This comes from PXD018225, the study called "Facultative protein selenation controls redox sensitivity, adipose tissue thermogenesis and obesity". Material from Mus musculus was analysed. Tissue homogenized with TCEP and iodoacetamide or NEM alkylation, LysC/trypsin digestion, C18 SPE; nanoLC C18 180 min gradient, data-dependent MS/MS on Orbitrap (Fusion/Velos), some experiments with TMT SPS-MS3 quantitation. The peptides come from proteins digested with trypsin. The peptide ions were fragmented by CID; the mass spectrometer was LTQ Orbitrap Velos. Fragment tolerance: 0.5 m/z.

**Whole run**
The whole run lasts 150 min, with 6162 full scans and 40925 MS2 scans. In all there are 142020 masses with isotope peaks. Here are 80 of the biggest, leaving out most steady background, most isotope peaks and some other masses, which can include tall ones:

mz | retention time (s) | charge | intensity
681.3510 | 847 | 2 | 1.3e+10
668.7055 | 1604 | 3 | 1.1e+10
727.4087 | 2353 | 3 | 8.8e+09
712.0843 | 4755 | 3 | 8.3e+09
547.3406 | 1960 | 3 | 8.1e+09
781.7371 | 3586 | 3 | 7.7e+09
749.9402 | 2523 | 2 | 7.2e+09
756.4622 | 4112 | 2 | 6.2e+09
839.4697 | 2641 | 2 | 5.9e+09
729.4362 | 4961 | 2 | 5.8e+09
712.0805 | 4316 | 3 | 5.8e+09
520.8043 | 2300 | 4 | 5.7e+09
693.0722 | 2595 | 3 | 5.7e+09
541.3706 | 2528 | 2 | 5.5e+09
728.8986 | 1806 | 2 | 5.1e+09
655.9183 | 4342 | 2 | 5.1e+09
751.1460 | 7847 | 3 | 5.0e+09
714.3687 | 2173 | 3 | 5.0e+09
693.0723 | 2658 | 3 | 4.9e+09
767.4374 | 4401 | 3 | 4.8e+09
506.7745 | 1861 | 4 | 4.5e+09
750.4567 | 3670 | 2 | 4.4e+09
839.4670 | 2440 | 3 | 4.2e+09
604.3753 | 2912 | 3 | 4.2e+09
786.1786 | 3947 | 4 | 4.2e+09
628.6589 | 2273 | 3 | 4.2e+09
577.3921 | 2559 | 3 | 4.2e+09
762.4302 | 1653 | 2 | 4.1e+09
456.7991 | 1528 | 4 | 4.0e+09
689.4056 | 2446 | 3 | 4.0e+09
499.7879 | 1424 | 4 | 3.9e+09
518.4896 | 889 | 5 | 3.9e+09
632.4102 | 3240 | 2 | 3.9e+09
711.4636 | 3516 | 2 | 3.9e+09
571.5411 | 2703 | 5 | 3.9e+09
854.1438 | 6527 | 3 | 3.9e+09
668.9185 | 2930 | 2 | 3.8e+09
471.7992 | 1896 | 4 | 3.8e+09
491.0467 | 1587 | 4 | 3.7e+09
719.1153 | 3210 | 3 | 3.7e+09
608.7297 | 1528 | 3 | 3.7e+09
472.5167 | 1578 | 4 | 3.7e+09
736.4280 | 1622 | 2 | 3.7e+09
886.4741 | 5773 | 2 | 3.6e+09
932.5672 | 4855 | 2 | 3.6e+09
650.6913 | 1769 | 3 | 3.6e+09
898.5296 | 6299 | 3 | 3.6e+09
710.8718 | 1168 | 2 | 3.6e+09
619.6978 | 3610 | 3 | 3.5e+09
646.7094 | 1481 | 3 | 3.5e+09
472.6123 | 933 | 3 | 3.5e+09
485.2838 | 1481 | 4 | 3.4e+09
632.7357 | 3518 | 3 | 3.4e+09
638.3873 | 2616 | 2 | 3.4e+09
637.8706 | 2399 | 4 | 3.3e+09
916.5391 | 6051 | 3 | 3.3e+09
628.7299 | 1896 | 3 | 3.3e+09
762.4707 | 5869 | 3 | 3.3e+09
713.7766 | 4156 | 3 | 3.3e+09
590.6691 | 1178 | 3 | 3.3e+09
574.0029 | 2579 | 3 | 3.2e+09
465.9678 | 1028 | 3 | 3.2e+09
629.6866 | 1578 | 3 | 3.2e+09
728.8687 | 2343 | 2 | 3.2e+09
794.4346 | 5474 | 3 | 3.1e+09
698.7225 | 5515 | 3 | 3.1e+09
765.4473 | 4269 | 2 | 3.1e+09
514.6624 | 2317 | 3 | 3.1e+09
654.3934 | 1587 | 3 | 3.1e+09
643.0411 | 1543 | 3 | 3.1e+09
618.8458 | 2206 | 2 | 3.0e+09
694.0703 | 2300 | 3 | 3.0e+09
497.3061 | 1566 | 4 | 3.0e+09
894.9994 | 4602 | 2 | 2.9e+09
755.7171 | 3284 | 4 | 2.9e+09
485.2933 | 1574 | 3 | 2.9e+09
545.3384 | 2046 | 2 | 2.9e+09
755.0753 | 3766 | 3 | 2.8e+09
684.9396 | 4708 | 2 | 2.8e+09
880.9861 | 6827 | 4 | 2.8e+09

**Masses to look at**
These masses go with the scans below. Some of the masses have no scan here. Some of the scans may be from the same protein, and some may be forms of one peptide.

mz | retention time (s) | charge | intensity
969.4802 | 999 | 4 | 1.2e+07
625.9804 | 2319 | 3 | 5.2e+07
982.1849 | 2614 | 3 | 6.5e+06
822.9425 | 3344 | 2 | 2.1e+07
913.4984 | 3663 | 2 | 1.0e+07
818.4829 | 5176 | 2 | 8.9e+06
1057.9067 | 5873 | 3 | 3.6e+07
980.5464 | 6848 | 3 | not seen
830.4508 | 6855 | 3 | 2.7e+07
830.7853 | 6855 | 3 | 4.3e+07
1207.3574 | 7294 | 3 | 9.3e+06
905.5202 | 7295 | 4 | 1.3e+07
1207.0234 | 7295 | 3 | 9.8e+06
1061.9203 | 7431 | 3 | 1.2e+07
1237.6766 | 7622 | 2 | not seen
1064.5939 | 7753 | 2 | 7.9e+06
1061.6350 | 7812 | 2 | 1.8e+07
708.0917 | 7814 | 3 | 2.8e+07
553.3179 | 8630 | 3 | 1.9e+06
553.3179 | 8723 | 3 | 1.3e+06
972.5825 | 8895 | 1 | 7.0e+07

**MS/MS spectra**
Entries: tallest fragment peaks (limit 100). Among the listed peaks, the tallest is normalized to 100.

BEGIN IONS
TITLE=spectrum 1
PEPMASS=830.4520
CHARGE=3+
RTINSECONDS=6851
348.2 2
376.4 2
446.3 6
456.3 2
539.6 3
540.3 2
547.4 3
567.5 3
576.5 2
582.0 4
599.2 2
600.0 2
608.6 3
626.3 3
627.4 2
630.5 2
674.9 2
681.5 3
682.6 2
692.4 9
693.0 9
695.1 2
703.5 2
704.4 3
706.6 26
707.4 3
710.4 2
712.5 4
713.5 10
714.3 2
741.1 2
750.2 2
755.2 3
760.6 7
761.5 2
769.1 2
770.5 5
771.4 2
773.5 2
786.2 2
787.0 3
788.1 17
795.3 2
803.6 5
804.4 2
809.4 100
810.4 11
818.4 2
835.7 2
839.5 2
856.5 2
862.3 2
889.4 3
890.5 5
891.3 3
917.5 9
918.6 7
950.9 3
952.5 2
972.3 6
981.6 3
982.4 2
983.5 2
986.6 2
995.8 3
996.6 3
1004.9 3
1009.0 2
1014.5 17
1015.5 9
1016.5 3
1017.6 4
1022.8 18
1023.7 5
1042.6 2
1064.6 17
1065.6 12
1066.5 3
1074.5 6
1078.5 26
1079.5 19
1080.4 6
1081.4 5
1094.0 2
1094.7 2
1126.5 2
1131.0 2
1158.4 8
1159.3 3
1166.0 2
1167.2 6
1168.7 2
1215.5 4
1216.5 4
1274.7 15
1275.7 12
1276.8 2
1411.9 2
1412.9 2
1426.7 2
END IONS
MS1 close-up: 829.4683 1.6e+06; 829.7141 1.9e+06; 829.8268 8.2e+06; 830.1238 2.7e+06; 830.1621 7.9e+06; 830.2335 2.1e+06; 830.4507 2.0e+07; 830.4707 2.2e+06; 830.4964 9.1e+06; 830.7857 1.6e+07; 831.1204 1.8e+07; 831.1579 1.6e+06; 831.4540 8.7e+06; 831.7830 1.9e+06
Top candidate: (tmt)-LLGLSGFFPLHPMM(ox)ITNAER, toss-up, 55%; else (tmt)-LLGLSGFFPLHPM(ox)MITNAER, toss-up, 45%
The peaks do not settle the modification site.
Source protein: Small ribosomal subunit protein bS16m (Mrps16, Q9CPX7)
Ions assigned, taking the likeliest candidate: 456.3 [b2+], 626.3 [b4+], 706.6 [b11++], 713.5 [b5+ or y12++], 770.5 [b6+], 771.4 [b6+ isotope], 787.0 [y13++], 917.5 [b7+], 918.6 [b7+ isotope], 1017.6 [y18++], 1064.6 [b8+], 1065.6 [b8+ isotope], 1078.5 [y9+], 1079.5 [y9+ isotope], 1215.5 [y10+], 1216.5 [y10+ isotope], 1274.7 [b10+], 1275.7 [b10+ isotope], 1411.9 [b11+]

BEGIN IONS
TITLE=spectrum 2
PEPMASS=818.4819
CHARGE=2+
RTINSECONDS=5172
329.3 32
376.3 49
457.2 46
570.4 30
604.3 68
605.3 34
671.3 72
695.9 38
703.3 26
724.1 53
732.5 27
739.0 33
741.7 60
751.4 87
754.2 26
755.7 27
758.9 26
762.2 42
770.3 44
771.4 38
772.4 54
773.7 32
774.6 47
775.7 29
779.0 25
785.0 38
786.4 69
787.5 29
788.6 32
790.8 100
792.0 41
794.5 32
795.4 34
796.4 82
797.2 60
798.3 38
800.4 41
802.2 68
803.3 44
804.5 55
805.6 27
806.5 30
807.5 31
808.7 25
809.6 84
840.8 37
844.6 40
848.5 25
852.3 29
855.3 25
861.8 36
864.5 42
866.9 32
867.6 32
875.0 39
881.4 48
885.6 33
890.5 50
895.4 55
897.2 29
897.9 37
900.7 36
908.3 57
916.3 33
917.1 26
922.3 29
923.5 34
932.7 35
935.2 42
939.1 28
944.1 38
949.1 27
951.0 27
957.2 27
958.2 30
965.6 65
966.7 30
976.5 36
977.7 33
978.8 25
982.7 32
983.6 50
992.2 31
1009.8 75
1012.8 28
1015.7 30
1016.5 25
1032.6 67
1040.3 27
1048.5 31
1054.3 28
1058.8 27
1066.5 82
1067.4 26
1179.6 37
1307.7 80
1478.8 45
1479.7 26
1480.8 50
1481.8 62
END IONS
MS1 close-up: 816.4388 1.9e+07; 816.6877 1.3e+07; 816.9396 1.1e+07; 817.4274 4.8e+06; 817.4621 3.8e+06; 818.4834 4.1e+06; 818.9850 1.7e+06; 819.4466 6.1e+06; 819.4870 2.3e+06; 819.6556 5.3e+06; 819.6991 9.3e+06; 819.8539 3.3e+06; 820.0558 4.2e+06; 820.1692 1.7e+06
Top candidate: (tmt)-VQLTTIFC(nem)K(tmt), near certain, 99%
Source protein: Small ribosomal subunit protein bS16m (Mrps16, Q9CPX7)
Ions assigned: 329.3 [b1+], 376.3 [y1+], 457.2 [b2+], 570.4 [b3+], 604.3 [y2+], 605.3 [y2+ isotope], 671.3 [b4+], 751.4 [y3+], 772.4 [b5+], 809.6 [precursor-H2O++], 864.5 [y4+], 885.6 [b6+], 965.6 [y5+], 966.7 [y5+ isotope], 1032.6 [b7+], 1066.5 [y6+], 1067.4 [y6+ isotope], 1179.6 [y7+], 1307.7 [y8+]

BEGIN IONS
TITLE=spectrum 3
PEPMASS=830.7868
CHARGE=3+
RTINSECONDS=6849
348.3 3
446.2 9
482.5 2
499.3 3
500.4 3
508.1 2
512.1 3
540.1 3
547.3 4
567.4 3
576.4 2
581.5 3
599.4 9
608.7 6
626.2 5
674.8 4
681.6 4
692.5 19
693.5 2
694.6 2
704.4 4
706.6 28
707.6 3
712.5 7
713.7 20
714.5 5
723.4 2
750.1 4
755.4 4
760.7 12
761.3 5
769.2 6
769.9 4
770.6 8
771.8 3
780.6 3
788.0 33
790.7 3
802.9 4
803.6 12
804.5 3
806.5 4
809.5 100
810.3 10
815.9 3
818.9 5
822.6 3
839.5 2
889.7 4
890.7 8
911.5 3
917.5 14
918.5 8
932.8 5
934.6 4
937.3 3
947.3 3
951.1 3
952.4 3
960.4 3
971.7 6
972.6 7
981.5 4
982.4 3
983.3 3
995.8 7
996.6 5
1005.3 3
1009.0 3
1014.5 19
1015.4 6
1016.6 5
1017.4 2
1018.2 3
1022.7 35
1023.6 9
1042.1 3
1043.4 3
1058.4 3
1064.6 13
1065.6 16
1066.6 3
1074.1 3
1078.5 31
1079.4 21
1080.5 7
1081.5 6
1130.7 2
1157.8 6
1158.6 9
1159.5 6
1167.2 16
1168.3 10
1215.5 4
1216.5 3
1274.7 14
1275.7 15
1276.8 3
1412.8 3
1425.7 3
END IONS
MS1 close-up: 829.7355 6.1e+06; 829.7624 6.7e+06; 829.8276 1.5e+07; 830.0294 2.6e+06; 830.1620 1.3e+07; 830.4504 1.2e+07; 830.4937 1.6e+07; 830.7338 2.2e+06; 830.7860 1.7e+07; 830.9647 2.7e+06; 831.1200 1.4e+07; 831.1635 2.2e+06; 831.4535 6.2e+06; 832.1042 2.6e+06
Top candidate: (tmt)-LLGLSGFFPLHPMM(ox)ITNAER selected as M+1, toss-up, 45%; else (tmt)-LLGLSGFFPLHPM(ox)MITNAER selected as M+1, toss-up, 40%; else (tmt)-LLGLSGFFPLHPM(ox)MITN(deam)AER, long shot, 10%
Source protein: Small ribosomal subunit protein bS16m (Mrps16, Q9CPX7)
Ions assigned, taking the likeliest candidate: 599.4 [y10-H2O++], 706.6 [b11++], 713.7 [y12++], 917.5 [b7+], 918.5 [b7+ isotope], 981.5 [y8+], 982.4 [y8+ isotope], 1064.6 [b8+], 1074.1 [y19++], 1078.5 [y9+], 1079.4 [y9+ isotope], 1215.5 [y10+], 1216.5 [y10+ isotope], 1274.7 [b10+], 1425.7 [y12+]

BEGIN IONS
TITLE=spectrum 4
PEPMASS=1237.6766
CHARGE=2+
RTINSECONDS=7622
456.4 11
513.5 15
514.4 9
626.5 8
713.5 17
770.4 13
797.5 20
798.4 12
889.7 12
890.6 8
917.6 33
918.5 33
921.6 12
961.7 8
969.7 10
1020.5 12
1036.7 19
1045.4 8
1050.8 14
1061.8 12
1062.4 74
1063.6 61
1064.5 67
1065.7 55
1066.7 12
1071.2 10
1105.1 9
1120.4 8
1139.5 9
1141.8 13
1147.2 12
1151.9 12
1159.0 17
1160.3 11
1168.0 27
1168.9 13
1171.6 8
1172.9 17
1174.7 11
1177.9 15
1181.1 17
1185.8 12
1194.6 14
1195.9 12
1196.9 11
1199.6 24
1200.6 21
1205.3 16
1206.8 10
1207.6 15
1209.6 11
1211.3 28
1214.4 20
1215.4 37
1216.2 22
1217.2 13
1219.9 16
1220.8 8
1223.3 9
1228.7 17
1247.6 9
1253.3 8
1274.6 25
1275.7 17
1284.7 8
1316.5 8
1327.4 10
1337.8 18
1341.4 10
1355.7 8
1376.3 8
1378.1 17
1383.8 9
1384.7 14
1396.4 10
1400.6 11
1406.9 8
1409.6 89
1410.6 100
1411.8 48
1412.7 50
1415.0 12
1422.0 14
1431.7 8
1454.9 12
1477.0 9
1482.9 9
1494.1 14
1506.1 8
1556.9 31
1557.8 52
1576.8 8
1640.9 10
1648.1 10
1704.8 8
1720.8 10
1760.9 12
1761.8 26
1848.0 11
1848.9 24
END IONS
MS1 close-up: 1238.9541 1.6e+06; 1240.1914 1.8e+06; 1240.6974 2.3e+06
Top candidate: (tmt)-LLGLSGFFPLHPMMITNAER selected as M+1, very likely, 95%
Source protein: Small ribosomal subunit protein bS16m (Mrps16, Q9CPX7)
Ions assigned: 456.4 [b2+], 513.5 [b3+], 626.5 [b4+], 713.5 [b5+], 770.4 [b6+], 917.6 [b7+], 1036.7 [a8+], 1045.4 [y9-NH3+], 1062.4 [y9+], 1063.6 [y9+ isotope], 1064.5 [b8+], 1065.7 [b8+ isotope], 1199.6 [y10+], 1200.6 [y10+ isotope], 1274.6 [b10+], 1275.7 [b10+ isotope], 1409.6 [y12+], 1556.9 [y13+], 1760.9 [y15+], 1848.0 [y16+]

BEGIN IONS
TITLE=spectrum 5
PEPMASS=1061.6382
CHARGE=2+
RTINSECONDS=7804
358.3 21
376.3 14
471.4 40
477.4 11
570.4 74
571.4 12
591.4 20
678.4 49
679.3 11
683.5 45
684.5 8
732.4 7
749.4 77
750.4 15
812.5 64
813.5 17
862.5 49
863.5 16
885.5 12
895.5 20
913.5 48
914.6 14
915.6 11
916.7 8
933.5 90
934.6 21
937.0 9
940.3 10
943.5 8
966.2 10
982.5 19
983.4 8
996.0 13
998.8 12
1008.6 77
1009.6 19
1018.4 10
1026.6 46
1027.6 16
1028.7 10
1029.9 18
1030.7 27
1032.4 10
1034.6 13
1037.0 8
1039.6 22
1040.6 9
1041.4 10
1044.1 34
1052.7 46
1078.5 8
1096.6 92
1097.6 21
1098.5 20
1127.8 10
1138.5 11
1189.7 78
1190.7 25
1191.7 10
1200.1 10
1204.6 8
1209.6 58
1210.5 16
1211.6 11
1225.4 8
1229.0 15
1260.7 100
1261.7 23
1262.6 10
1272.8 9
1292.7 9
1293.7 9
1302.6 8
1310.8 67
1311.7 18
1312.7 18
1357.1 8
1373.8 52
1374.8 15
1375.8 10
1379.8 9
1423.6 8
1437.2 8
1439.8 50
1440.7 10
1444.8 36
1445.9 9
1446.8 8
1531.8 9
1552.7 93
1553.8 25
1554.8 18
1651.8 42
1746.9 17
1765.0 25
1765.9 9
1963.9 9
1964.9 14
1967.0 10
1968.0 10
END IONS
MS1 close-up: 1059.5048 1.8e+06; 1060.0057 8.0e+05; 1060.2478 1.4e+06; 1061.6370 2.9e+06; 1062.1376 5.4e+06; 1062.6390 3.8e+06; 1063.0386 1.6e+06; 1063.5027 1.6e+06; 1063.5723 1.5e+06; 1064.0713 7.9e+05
Top candidate: (tmt)-QLVLETLYALASNTK(tmt), near certain, 99%
Source protein: DnaJ heat shock protein family (Hsp40) member C13 (Dnajc13, D4AFX7)
Ions assigned: 358.3 [b1+], 376.3 [y1+], 471.4 [b2+], 477.4 [y2+], 570.4 [b3+], 571.4 [b3+ isotope], 591.4 [y3+], 678.4 [y4+], 679.3 [y4+ isotope], 683.5 [b4+], 684.5 [b4+ isotope], 732.4 [y5-NH3+], 749.4 [y5+], 750.4 [y5+ isotope], 812.5 [b5+], 813.5 [b5+ isotope], 862.5 [y6+], 863.5 [y6+ isotope], 885.5 [a6+], 895.5 [b6-H2O+], 913.5 [b6+], 914.6 [b6+ isotope], 933.5 [y7+], 934.6 [y7+ isotope], 1008.6 [b7-H2O+], 1009.6 [b7-H2O+ isotope], 1026.6 [b7+], 1027.6 [b7+ isotope], 1052.7 [precursor-H2O++], 1078.5 [y8-H2O+], 1096.6 [y8+], 1097.6 [y8+ isotope], 1189.7 [b8+], 1190.7 [b8+ isotope], 1209.6 [y9+], 1210.5 [y9+ isotope], 1260.7 [b9+], 1261.7 [b9+ isotope], 1292.7 [y10-H2O+], 1310.8 [y10+], 1311.7 [y10+ isotope], 1373.8 [b10+], 1374.8 [b10+ isotope], 1439.8 [y11+], 1440.7 [y11+ isotope], 1444.8 [b11+], 1445.9 [b11+ isotope], 1531.8 [b12+], 1552.7 [y12+], 1553.8 [y12+ isotope], 1651.8 [y13+], 1746.9 [b14+], 1765.0 [y14+], 1765.9 [y14+ isotope]

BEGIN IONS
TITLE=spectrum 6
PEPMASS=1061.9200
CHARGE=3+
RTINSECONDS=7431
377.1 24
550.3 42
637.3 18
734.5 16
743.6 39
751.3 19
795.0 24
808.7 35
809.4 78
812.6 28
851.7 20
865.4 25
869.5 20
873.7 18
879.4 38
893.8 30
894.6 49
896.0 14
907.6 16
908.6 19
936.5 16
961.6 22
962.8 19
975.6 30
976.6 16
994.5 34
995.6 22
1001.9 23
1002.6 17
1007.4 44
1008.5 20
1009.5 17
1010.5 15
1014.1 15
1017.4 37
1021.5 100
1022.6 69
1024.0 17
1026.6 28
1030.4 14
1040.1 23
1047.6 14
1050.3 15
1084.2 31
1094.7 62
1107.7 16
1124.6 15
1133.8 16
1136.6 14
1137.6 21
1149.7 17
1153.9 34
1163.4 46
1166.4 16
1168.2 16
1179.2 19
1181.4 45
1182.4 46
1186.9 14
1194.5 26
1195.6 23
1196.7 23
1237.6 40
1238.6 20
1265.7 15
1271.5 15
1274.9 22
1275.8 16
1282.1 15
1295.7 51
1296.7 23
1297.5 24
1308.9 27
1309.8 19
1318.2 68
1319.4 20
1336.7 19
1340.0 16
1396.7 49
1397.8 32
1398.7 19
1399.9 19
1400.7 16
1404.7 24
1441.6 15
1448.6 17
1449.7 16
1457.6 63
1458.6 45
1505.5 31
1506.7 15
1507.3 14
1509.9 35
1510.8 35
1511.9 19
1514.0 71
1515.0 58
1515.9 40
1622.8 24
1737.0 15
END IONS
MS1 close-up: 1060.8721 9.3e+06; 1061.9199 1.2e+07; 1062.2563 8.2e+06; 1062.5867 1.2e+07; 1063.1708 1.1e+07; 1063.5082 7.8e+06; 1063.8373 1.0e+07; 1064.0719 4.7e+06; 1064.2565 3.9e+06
Top candidate: (tmt)-FMENQGASSPGILILTTSLSK(tmt)PFMR, near certain, 99%
Source protein: Rho guanine nucleotide exchange factor 6 (Arhgef6, Q8K4I3)
Ions assigned: 377.1 [b1+], 550.3 [y4+], 637.3 [b3+], 751.3 [b4+], 879.4 [b5+], 894.6 [b15++], 907.6 [y5+], 936.5 [b6+], 994.5 [y6+], 1007.4 [b7+], 1008.5 [b7+ isotope], 1094.7 [b8+], 1107.7 [y7+], 1124.6 [y19++], 1181.4 [b9+], 1295.7 [y9+], 1296.7 [y9+ isotope], 1308.9 [b21-H2O++], 1396.7 [y10+], 1397.8 [y10+ isotope], 1448.6 [b12+], 1449.7 [b12+ isotope], 1505.5 [b24++], 1509.9 [y11+], 1510.8 [y11+ isotope], 1622.8 [y12+]

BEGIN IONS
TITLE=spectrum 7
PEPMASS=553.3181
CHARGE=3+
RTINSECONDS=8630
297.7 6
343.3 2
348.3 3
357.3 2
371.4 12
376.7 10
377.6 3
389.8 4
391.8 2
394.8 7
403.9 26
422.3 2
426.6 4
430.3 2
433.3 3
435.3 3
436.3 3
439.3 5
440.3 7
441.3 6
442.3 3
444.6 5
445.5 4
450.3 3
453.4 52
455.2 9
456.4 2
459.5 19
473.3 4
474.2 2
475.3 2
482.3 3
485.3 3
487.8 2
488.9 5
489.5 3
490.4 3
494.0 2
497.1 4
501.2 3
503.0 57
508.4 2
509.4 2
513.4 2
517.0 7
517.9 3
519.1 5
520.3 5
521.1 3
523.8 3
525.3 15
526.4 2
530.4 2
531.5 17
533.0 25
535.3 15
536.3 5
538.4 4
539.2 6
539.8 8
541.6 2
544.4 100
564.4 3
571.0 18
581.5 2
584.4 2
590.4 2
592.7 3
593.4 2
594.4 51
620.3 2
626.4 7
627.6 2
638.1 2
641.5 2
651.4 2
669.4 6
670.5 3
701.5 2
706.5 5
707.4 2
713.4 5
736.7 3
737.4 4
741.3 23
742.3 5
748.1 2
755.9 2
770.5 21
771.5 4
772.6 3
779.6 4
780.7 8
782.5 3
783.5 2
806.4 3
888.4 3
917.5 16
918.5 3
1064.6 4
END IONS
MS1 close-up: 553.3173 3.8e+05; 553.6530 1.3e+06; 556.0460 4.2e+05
Top candidate: (tmt)-LLGLSGFFPLHPM, near certain, 99%
Source protein: Small ribosomal subunit protein bS16m (Mrps16, Q9CPX7)
Ions assigned: 343.3 [b1+], 371.4 [y6++], 376.7 [b6-H2O++], 459.5 [b7++], 485.3 [a3+], 513.4 [b3+], 533.0 [b8++], 594.4 [y5+], 626.4 [b4+], 627.6 [b4+ isotope], 713.4 [b5+], 741.3 [y6+], 742.3 [y6+ isotope], 770.5 [b6+], 771.5 [b6+ isotope], 888.4 [y7+], 917.5 [b7+], 918.5 [b7+ isotope], 1064.6 [b8+]

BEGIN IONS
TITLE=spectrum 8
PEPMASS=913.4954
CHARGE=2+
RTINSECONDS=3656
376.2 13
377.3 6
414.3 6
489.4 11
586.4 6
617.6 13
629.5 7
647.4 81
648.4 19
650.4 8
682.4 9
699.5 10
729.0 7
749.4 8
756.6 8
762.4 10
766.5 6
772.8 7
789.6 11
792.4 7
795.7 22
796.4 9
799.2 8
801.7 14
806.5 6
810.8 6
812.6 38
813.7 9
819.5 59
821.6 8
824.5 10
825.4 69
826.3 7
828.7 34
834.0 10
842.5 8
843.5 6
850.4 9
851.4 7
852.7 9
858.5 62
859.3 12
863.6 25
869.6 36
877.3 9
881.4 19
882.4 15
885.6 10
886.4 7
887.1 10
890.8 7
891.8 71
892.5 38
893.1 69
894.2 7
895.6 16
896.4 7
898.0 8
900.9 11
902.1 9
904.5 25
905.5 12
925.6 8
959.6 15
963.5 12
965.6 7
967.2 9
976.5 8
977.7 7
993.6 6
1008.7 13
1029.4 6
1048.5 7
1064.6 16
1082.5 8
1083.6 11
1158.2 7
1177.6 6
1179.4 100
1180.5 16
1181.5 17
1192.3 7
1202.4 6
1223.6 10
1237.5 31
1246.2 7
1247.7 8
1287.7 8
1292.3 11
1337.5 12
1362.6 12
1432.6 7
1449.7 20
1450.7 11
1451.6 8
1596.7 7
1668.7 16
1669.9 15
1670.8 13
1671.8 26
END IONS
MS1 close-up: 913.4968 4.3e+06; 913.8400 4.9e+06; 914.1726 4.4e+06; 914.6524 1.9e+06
Top candidate: (tmt)-FSGC(nem)TLTDGTLK(tmt), near certain, 99%
Source protein: Vacuolar protein sorting-associated protein 53 homolog (Vps53, Q8CCB4)
Ions assigned: 376.2 [y1+], 489.4 [y2+], 629.5 [y4-H2O+], 647.4 [y4+], 648.4 [y4+ isotope], 749.4 [b4+], 762.4 [y5+], 850.4 [b5+], 863.6 [y6+], 904.5 [precursor-H2O++], 959.6 [y7-NH3+], 963.5 [b6+], 976.5 [y7+], 1064.6 [b7+], 1179.4 [b8+], 1180.5 [b8+ isotope], 1287.7 [y9-H2O+], 1337.5 [b10+], 1362.6 [y10+], 1449.7 [y11+]

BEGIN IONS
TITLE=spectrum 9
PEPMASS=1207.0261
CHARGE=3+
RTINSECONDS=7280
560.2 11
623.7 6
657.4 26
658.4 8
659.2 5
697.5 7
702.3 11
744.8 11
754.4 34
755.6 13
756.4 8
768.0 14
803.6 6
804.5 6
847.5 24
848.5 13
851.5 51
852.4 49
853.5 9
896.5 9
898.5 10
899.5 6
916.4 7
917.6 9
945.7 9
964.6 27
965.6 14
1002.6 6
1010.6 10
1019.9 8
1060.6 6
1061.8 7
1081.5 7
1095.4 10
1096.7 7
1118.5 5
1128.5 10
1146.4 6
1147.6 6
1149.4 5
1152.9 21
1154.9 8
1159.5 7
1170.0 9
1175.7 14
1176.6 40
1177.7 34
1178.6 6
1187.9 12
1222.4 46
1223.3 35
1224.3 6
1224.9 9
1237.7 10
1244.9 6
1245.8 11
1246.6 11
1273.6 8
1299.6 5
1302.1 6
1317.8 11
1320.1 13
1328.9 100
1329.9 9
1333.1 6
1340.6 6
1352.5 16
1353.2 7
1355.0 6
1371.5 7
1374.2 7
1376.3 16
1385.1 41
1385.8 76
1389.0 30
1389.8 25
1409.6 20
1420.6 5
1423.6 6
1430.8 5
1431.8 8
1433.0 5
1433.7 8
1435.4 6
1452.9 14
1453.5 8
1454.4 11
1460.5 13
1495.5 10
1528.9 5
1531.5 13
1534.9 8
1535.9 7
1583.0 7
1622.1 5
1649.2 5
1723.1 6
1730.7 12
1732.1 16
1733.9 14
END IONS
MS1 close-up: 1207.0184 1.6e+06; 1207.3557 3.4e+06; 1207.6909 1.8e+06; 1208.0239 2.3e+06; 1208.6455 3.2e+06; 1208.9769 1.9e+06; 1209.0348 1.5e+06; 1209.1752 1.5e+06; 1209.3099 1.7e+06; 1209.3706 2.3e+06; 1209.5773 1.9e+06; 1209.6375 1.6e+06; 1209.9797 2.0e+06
Top candidate: (tmt)-MQAAATLTEVANGIESLGVK(tmt)PDLPPPPSK(tmt), near certain, 99%
Source protein: Host cell factor 1 (Hcfc1, Q61191)
Ions assigned: 560.2 [b3+ or y3+], 657.4 [y4+], 658.4 [y4+ isotope], 702.3 [b5+], 754.4 [y5+], 755.6 [y5+ isotope], 851.5 [y6+], 898.5 [b7-H2O+], 916.4 [b7+], 945.7 [y14++], 964.6 [y7+], 1095.4 [y17++], 1128.5 [b9-H2O+], 1176.6 [y9+], 1177.7 [y9+ isotope], 1187.9 [y19++], 1222.4 [b20++], 1237.7 [y20++], 1299.6 [b11-NH3+], 1352.5 [y22++], 1385.1 [b23++], 1430.8 [b12+]

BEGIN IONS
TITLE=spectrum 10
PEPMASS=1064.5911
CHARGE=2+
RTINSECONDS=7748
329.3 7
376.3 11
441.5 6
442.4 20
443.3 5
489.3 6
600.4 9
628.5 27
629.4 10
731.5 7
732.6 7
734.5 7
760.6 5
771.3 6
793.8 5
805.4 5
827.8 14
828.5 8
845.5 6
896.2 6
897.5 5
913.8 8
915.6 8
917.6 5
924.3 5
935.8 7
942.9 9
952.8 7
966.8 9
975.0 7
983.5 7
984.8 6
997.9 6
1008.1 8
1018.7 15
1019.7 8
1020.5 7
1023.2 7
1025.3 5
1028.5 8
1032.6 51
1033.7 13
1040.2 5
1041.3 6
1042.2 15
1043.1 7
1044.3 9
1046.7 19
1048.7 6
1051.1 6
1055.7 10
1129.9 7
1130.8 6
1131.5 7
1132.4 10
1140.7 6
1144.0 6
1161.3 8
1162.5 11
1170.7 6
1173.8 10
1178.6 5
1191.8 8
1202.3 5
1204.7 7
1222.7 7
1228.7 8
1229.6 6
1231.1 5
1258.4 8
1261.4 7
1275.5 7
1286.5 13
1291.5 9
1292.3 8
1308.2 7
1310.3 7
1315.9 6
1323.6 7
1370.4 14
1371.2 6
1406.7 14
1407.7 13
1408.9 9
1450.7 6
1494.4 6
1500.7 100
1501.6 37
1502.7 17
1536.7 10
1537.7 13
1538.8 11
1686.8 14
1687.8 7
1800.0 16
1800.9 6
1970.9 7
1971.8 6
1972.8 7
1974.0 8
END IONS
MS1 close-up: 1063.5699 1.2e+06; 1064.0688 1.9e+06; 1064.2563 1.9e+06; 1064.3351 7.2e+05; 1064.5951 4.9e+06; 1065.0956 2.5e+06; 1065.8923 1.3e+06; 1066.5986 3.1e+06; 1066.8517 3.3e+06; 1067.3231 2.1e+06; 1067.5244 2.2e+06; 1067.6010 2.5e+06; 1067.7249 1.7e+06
Top candidate: (tmt)-VLWPQLC(nem)EALNMK(tmt), near certain, 99%
Source protein: Signal transducer and activator of transcription 5A (Stat5a, P42230) (or a close relative)
Ions assigned: 329.3 [b1+], 376.3 [y1+], 442.4 [b2+], 443.3 [b2+ isotope], 489.3 [y2-H2O+], 600.4 [a3+], 628.5 [b3+], 629.4 [b3+ isotope], 734.5 [y4+], 805.4 [y5+], 917.6 [y6-NH3+], 966.8 [b6+], 1055.7 [precursor-H2O++], 1162.5 [y7+], 1323.6 [b8+], 1500.7 [y10+], 1501.6 [y10+ isotope], 1686.8 [y11+], 1687.8 [y11+ isotope], 1800.0 [y12+], 1800.9 [y12+ isotope]

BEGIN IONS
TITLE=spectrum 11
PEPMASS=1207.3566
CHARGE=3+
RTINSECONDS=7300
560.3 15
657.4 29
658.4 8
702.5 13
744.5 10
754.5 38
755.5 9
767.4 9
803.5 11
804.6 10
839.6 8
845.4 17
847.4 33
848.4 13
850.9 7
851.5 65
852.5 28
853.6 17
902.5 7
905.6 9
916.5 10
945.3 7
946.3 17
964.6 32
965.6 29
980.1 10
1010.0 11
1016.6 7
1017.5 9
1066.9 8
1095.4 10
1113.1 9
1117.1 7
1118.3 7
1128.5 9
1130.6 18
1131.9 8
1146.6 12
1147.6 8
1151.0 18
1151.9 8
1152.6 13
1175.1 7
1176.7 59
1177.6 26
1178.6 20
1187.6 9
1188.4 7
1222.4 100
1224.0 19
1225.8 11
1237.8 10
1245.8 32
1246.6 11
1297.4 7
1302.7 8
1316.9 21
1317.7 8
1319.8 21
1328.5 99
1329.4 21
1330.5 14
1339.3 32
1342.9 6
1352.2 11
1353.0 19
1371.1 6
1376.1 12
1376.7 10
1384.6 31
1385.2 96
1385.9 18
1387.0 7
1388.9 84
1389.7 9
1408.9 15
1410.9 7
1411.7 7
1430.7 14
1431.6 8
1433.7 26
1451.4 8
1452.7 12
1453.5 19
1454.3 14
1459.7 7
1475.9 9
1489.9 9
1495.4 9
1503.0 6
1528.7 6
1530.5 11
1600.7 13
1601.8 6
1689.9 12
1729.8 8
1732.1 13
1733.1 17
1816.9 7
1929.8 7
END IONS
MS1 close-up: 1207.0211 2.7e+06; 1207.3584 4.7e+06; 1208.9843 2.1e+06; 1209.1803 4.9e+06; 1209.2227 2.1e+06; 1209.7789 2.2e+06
Top candidate: (tmt)-MQAAATLTEVANGIESLGVK(tmt)PDLPPPPSK(tmt) selected as M+1, very likely, 85%; else (tmt)-MQAAATLTEVAN(deam)GIESLGVK(tmt)PDLPPPPSK(tmt), long shot, 10%
The extra dalton could be deamidation or an isotope peak.
Source protein: Host cell factor 1 (Hcfc1, Q61191)
Ions assigned, taking the likeliest candidate: 560.3 [y3+ or b3+], 657.4 [y4+], 658.4 [y4+ isotope], 702.5 [b5+], 754.5 [y5+], 755.5 [y5+ isotope], 803.5 [b6+], 851.5 [y6+], 852.5 [y6+ isotope], 916.5 [b7+], 964.6 [y7+], 1010.0 [y15++], 1017.5 [b8+], 1066.9 [y16++], 1095.4 [y17++], 1128.5 [b9-H2O+], 1146.6 [b9+], 1147.6 [b9+ isotope], 1176.7 [y9+], 1177.6 [y9+ isotope], 1187.6 [y19++], 1222.4 [b20++], 1245.8 [b10+], 1246.6 [b10+ isotope], 1316.9 [b11+], 1317.7 [b11+ isotope], 1328.5 [b22++], 1352.2 [y22++], 1385.2 [b23++], 1408.9 [y23++], 1430.7 [b12+], 1431.6 [b12+ isotope], 1530.5 [y26++ or b26++], 1600.7 [b14+], 1601.8 [b14+ isotope], 1729.8 [b15+], 1816.9 [b16+]

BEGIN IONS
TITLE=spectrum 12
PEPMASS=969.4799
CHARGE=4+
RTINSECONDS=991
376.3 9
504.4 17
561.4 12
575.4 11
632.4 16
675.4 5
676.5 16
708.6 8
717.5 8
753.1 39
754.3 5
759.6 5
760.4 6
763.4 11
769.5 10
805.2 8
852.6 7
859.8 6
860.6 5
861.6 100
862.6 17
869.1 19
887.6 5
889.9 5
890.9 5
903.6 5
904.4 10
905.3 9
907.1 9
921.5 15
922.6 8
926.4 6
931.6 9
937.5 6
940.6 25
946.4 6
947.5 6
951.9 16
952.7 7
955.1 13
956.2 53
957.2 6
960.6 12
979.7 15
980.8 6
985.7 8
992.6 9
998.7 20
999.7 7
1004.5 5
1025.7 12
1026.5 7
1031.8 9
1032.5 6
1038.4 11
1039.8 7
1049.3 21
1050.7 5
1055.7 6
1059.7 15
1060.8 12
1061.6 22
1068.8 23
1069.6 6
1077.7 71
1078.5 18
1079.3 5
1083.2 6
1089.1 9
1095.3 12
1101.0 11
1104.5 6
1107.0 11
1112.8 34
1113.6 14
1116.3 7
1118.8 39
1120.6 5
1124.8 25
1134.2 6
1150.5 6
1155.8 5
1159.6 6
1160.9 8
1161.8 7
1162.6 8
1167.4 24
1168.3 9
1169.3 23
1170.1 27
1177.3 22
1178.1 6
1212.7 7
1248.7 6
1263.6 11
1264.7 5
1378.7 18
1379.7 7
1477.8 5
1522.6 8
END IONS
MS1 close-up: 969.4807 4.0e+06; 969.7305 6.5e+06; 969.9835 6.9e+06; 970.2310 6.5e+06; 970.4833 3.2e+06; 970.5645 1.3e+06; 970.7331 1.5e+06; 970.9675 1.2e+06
Top candidate: (tmt)-GETSATQEETSTAQAGTSTAQAGTSTAQAGTSTAQK(tmt), near certain, 99%
Source protein: Interferon-activable protein 211 (Ifi211, P0DOV1)
Ions assigned: 376.3 [y1+], 504.4 [y2+], 575.4 [y3+], 675.4 [b5+], 676.5 [y4+], 763.4 [y5+], 769.5 [y14++], 805.2 [y15++], 861.6 [b15++], 869.1 [y16++], 903.6 [y7-H2O+], 921.5 [y7+], 922.6 [y7+ isotope], 955.1 [y18++], 992.6 [y8+], 998.7 [y19++], 1025.7 [b19-H2O++], 1049.3 [y20++], 1077.7 [y21++], 1112.8 [y22++], 1120.6 [y9+], 1134.2 [b21++], 1162.6 [b9+], 1177.3 [y23++], 1212.7 [y24++], 1248.7 [b24++], 1263.6 [b10+], 1264.7 [b10+ isotope], 1522.6 [b13+]

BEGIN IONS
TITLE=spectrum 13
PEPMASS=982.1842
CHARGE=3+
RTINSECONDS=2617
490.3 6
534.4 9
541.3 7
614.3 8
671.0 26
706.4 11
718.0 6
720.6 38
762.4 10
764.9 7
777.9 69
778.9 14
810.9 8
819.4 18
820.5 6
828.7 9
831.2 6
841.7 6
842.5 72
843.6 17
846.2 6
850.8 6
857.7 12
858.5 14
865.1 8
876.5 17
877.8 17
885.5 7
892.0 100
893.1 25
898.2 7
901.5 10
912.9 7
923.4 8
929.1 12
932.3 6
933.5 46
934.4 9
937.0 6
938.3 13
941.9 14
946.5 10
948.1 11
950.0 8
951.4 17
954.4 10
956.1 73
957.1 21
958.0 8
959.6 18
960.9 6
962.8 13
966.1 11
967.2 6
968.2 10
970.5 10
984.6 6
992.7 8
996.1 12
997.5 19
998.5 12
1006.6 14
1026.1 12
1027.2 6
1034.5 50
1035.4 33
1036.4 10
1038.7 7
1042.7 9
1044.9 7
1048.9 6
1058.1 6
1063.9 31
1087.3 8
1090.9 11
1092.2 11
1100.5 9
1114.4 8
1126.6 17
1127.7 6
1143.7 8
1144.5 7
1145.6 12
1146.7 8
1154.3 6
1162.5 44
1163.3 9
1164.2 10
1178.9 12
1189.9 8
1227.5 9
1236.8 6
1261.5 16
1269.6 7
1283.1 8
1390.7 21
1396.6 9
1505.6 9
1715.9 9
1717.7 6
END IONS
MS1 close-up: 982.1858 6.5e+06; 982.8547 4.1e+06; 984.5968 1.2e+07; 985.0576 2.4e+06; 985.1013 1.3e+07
Top candidate: (tmt)-K(tmt)HGC(nem)AFLVDEVQTGGGC(nem)TGK(tmt), near certain, 99%
Source protein: 4-aminobutyrate aminotransferase, mitochondrial (Abat, P61922)
Ions assigned: 534.4 [y3+], 614.3 [b6++], 671.0 [b7++], 706.4 [b2-H2O+], 720.6 [b8++], 762.4 [y4+], 777.9 [b9++], 819.4 [y5+], 820.5 [y5+ isotope], 842.5 [b10++], 876.5 [y6+], 892.0 [b11++], 933.5 [y7+], 934.4 [y7+ isotope], 956.1 [b12++], 1006.6 [b13++], 1026.1 [b14-H2O++], 1034.5 [y8+], 1035.4 [y8+ isotope], 1063.9 [b15++], 1092.2 [b16++], 1162.5 [y9+], 1163.3 [y9+ isotope], 1227.5 [b6+], 1261.5 [y10+], 1390.7 [y11+], 1505.6 [y12+], 1717.7 [y14+]

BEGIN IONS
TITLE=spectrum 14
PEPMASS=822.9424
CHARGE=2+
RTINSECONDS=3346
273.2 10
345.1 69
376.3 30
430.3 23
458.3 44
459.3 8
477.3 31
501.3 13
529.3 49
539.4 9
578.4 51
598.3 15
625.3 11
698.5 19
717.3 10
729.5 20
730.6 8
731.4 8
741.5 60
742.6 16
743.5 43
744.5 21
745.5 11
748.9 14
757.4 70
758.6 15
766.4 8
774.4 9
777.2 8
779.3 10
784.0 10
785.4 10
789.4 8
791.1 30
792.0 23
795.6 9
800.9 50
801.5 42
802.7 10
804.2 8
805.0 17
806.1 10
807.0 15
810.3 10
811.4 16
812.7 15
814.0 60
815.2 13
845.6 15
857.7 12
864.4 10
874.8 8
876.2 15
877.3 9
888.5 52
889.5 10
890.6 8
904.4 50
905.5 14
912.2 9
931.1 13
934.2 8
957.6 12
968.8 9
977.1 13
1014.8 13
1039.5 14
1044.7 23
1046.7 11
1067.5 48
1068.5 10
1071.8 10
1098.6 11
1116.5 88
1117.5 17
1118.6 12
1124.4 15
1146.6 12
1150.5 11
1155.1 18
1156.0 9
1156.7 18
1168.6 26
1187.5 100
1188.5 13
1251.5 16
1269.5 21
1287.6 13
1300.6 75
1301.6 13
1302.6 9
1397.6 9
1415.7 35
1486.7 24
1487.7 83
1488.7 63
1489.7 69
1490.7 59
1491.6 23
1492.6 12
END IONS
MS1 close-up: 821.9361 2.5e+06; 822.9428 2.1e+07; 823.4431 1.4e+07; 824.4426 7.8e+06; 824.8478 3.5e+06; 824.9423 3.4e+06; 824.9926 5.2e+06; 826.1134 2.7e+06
Top candidate: (tmt)-DLAC(nem)FYTTK(tmt), near certain, 99%
Source protein: DnaJ heat shock protein family (Hsp40) member C13 (Dnajc13, D4AFX7)
Ions assigned: 345.1 [b1+], 376.3 [y1+], 430.3 [a2+], 458.3 [b2+], 477.3 [y2+], 501.3 [a3+], 529.3 [b3+], 578.4 [y3+], 741.5 [y4+], 742.6 [y4+ isotope], 757.4 [b4+], 758.6 [b4+ isotope], 814.0 [precursor-H2O++], 888.5 [y5+], 889.5 [y5+ isotope], 904.4 [b5+], 905.5 [b5+ isotope], 1039.5 [a6+], 1067.5 [b6+], 1068.5 [b6+ isotope], 1098.6 [y6-H2O+], 1116.5 [y6+], 1117.5 [y6+ isotope], 1150.5 [b7-H2O+], 1168.6 [b7+], 1187.5 [y7+], 1188.5 [y7+ isotope], 1251.5 [b8-H2O+], 1269.5 [b8+], 1300.6 [y8+], 1301.6 [y8+ isotope]

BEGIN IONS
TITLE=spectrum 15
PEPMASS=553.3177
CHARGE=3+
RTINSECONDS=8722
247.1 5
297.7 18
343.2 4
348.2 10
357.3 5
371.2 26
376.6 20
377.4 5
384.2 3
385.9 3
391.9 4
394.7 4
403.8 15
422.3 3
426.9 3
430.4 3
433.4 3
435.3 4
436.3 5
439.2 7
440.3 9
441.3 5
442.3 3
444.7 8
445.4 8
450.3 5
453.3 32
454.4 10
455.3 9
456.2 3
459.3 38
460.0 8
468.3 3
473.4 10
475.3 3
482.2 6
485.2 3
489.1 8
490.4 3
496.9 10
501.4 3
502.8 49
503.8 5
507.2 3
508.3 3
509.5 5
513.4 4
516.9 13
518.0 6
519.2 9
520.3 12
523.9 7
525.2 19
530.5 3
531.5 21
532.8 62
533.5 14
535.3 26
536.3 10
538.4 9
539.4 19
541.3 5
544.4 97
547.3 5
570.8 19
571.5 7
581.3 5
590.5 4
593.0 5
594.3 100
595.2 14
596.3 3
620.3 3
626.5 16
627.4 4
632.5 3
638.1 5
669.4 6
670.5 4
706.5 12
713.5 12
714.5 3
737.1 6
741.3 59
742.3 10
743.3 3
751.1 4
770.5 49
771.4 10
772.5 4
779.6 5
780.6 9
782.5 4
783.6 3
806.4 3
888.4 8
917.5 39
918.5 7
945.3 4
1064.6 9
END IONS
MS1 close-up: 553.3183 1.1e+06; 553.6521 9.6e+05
The same precursor as scan 7, but 2 min later. Shared peaks include that scan's b7+, b7++, b8+, b8++, y5+, y6+, y6++ and y7+.
Top candidate: (tmt)-LLGLSGFFPLHPM, near certain, 99%
Source protein: Small ribosomal subunit protein bS16m (Mrps16, Q9CPX7)
Ions assigned: 247.1 [y2+], 297.7 [y5++], 343.2 [b1+], 371.2 [y6++], 384.2 [y3+], 444.7 [y7++], 459.3 [b7++], 473.4 [y8++], 513.4 [b3+], 516.9 [y9++], 532.8 [b8++], 581.3 [b9++], 594.3 [y5+], 595.2 [y5+ isotope], 626.5 [b4+], 627.4 [b4+ isotope], 706.5 [b11++], 713.5 [b5+], 714.5 [b5+ isotope], 741.3 [y6+], 742.3 [y6+ isotope], 770.5 [b6+], 771.4 [b6+ isotope], 888.4 [y7+], 917.5 [b7+], 918.5 [b7+ isotope], 945.3 [y8+], 1064.6 [b8+]

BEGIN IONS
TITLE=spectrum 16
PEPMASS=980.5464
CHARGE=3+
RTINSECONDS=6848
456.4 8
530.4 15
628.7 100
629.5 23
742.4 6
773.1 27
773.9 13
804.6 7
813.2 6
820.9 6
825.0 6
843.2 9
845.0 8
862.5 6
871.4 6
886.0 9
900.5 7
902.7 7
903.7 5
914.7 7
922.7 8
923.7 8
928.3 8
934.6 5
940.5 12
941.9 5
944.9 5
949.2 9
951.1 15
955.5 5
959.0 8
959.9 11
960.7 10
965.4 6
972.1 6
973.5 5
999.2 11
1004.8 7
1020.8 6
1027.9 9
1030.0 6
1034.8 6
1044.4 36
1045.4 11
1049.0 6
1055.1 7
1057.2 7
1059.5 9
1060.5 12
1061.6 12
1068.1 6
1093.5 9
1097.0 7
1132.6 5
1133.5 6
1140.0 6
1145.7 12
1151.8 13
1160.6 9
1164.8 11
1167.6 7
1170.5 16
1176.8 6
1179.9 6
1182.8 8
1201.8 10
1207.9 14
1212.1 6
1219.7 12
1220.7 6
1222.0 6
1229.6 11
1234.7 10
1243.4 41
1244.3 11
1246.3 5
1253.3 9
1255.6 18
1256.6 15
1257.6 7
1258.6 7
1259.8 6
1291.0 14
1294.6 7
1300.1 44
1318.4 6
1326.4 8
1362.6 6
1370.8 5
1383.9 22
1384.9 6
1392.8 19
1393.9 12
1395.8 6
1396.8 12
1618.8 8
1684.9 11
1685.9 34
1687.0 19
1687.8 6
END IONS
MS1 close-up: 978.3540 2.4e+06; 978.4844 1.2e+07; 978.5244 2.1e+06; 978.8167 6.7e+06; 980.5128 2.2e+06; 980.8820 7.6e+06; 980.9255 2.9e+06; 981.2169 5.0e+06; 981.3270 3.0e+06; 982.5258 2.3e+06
Top candidate: (tmt)-ILPPGLLAYLDSSDPVPEK(tmt)DADR, very likely, 90%
Source protein: DnaJ heat shock protein family (Hsp40) member C13 (Dnajc13, D4AFX7)
Ions assigned: 456.4 [b2+], 530.4 [y7++], 628.7 [y9++], 773.1 [y12++], 843.2 [b14++], 1004.8 [b8+], 1059.5 [y7+], 1060.5 [y17++], 1145.7 [y19++], 1167.6 [b9+], 1255.6 [y9+], 1256.6 [y9+ isotope], 1370.8 [y10+], 1395.8 [b11+], 1684.9 [b14+]

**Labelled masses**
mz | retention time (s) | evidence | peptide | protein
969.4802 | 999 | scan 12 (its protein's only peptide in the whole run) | (tmt)-GETSATQEETSTAQAGTSTAQAGTSTAQAGTSTAQK(tmt) | Ifi211 (rests on one peptide)
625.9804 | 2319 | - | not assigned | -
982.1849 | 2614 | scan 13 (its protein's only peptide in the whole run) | (tmt)-K(tmt)HGC(nem)AFLVDEVQTGGGC(nem)TGK(tmt) | Abat (rests on one peptide)
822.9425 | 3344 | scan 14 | (tmt)-DLAC(nem)FYTTK(tmt) | Dnajc13
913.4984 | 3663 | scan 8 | (tmt)-FSGC(nem)TLTDGTLK(tmt) | Vps53
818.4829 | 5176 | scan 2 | (tmt)-VQLTTIFC(nem)K(tmt) | Mrps16
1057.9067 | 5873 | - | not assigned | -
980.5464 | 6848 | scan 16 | (tmt)-ILPPGLLAYLDSSDPVPEK(tmt)DADR | Dnajc13
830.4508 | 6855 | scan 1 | (tmt)-LLGLSGFFPLHPMM(ox)ITNAER (site uncertain) | Mrps16
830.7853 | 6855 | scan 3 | (tmt)-LLGLSGFFPLHPMM(ox)ITNAER selected as M+1 (modification uncertain) | Mrps16
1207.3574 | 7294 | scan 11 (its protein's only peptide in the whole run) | (tmt)-MQAAATLTEVANGIESLGVK(tmt)PDLPPPPSK(tmt) selected as M+1 | Hcfc1 (rests on one peptide)
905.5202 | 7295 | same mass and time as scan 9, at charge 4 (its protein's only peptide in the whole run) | (tmt)-MQAAATLTEVANGIESLGVK(tmt)PDLPPPPSK(tmt) | Hcfc1 (rests on one peptide)
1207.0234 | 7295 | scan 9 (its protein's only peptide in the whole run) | (tmt)-MQAAATLTEVANGIESLGVK(tmt)PDLPPPPSK(tmt) | Hcfc1 (rests on one peptide)
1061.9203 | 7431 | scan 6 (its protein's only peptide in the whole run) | (tmt)-FMENQGASSPGILILTTSLSK(tmt)PFMR | Arhgef6 (rests on one peptide)
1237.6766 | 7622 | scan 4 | (tmt)-LLGLSGFFPLHPMMITNAER selected as M+1 | Mrps16
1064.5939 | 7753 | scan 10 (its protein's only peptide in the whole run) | (tmt)-VLWPQLC(nem)EALNMK(tmt) | Stat5a (or a close relative) (rests on one peptide)
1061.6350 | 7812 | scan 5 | (tmt)-QLVLETLYALASNTK(tmt) | Dnajc13
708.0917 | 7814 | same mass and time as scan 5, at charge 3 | (tmt)-QLVLETLYALASNTK(tmt) | Dnajc13
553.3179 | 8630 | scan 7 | (tmt)-LLGLSGFFPLHPM | Mrps16
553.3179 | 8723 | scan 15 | (tmt)-LLGLSGFFPLHPM | Mrps16
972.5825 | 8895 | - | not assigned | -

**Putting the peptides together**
- Scans 1, 2, 3, 4, 7 and 15: 3 peptides of Small ribosomal subunit protein bS16m (Mrps16, Q9CPX7). These scans cover residues 2-10 and 90-109 of its 135 residues.
- Scans 5, 14 and 16: 3 peptides of DnaJ heat shock protein family (Hsp40) member C13 (Dnajc13, D4AFX7). These scans cover residues 9-17, 655-677 and 1836-1850 of its 2248 residues.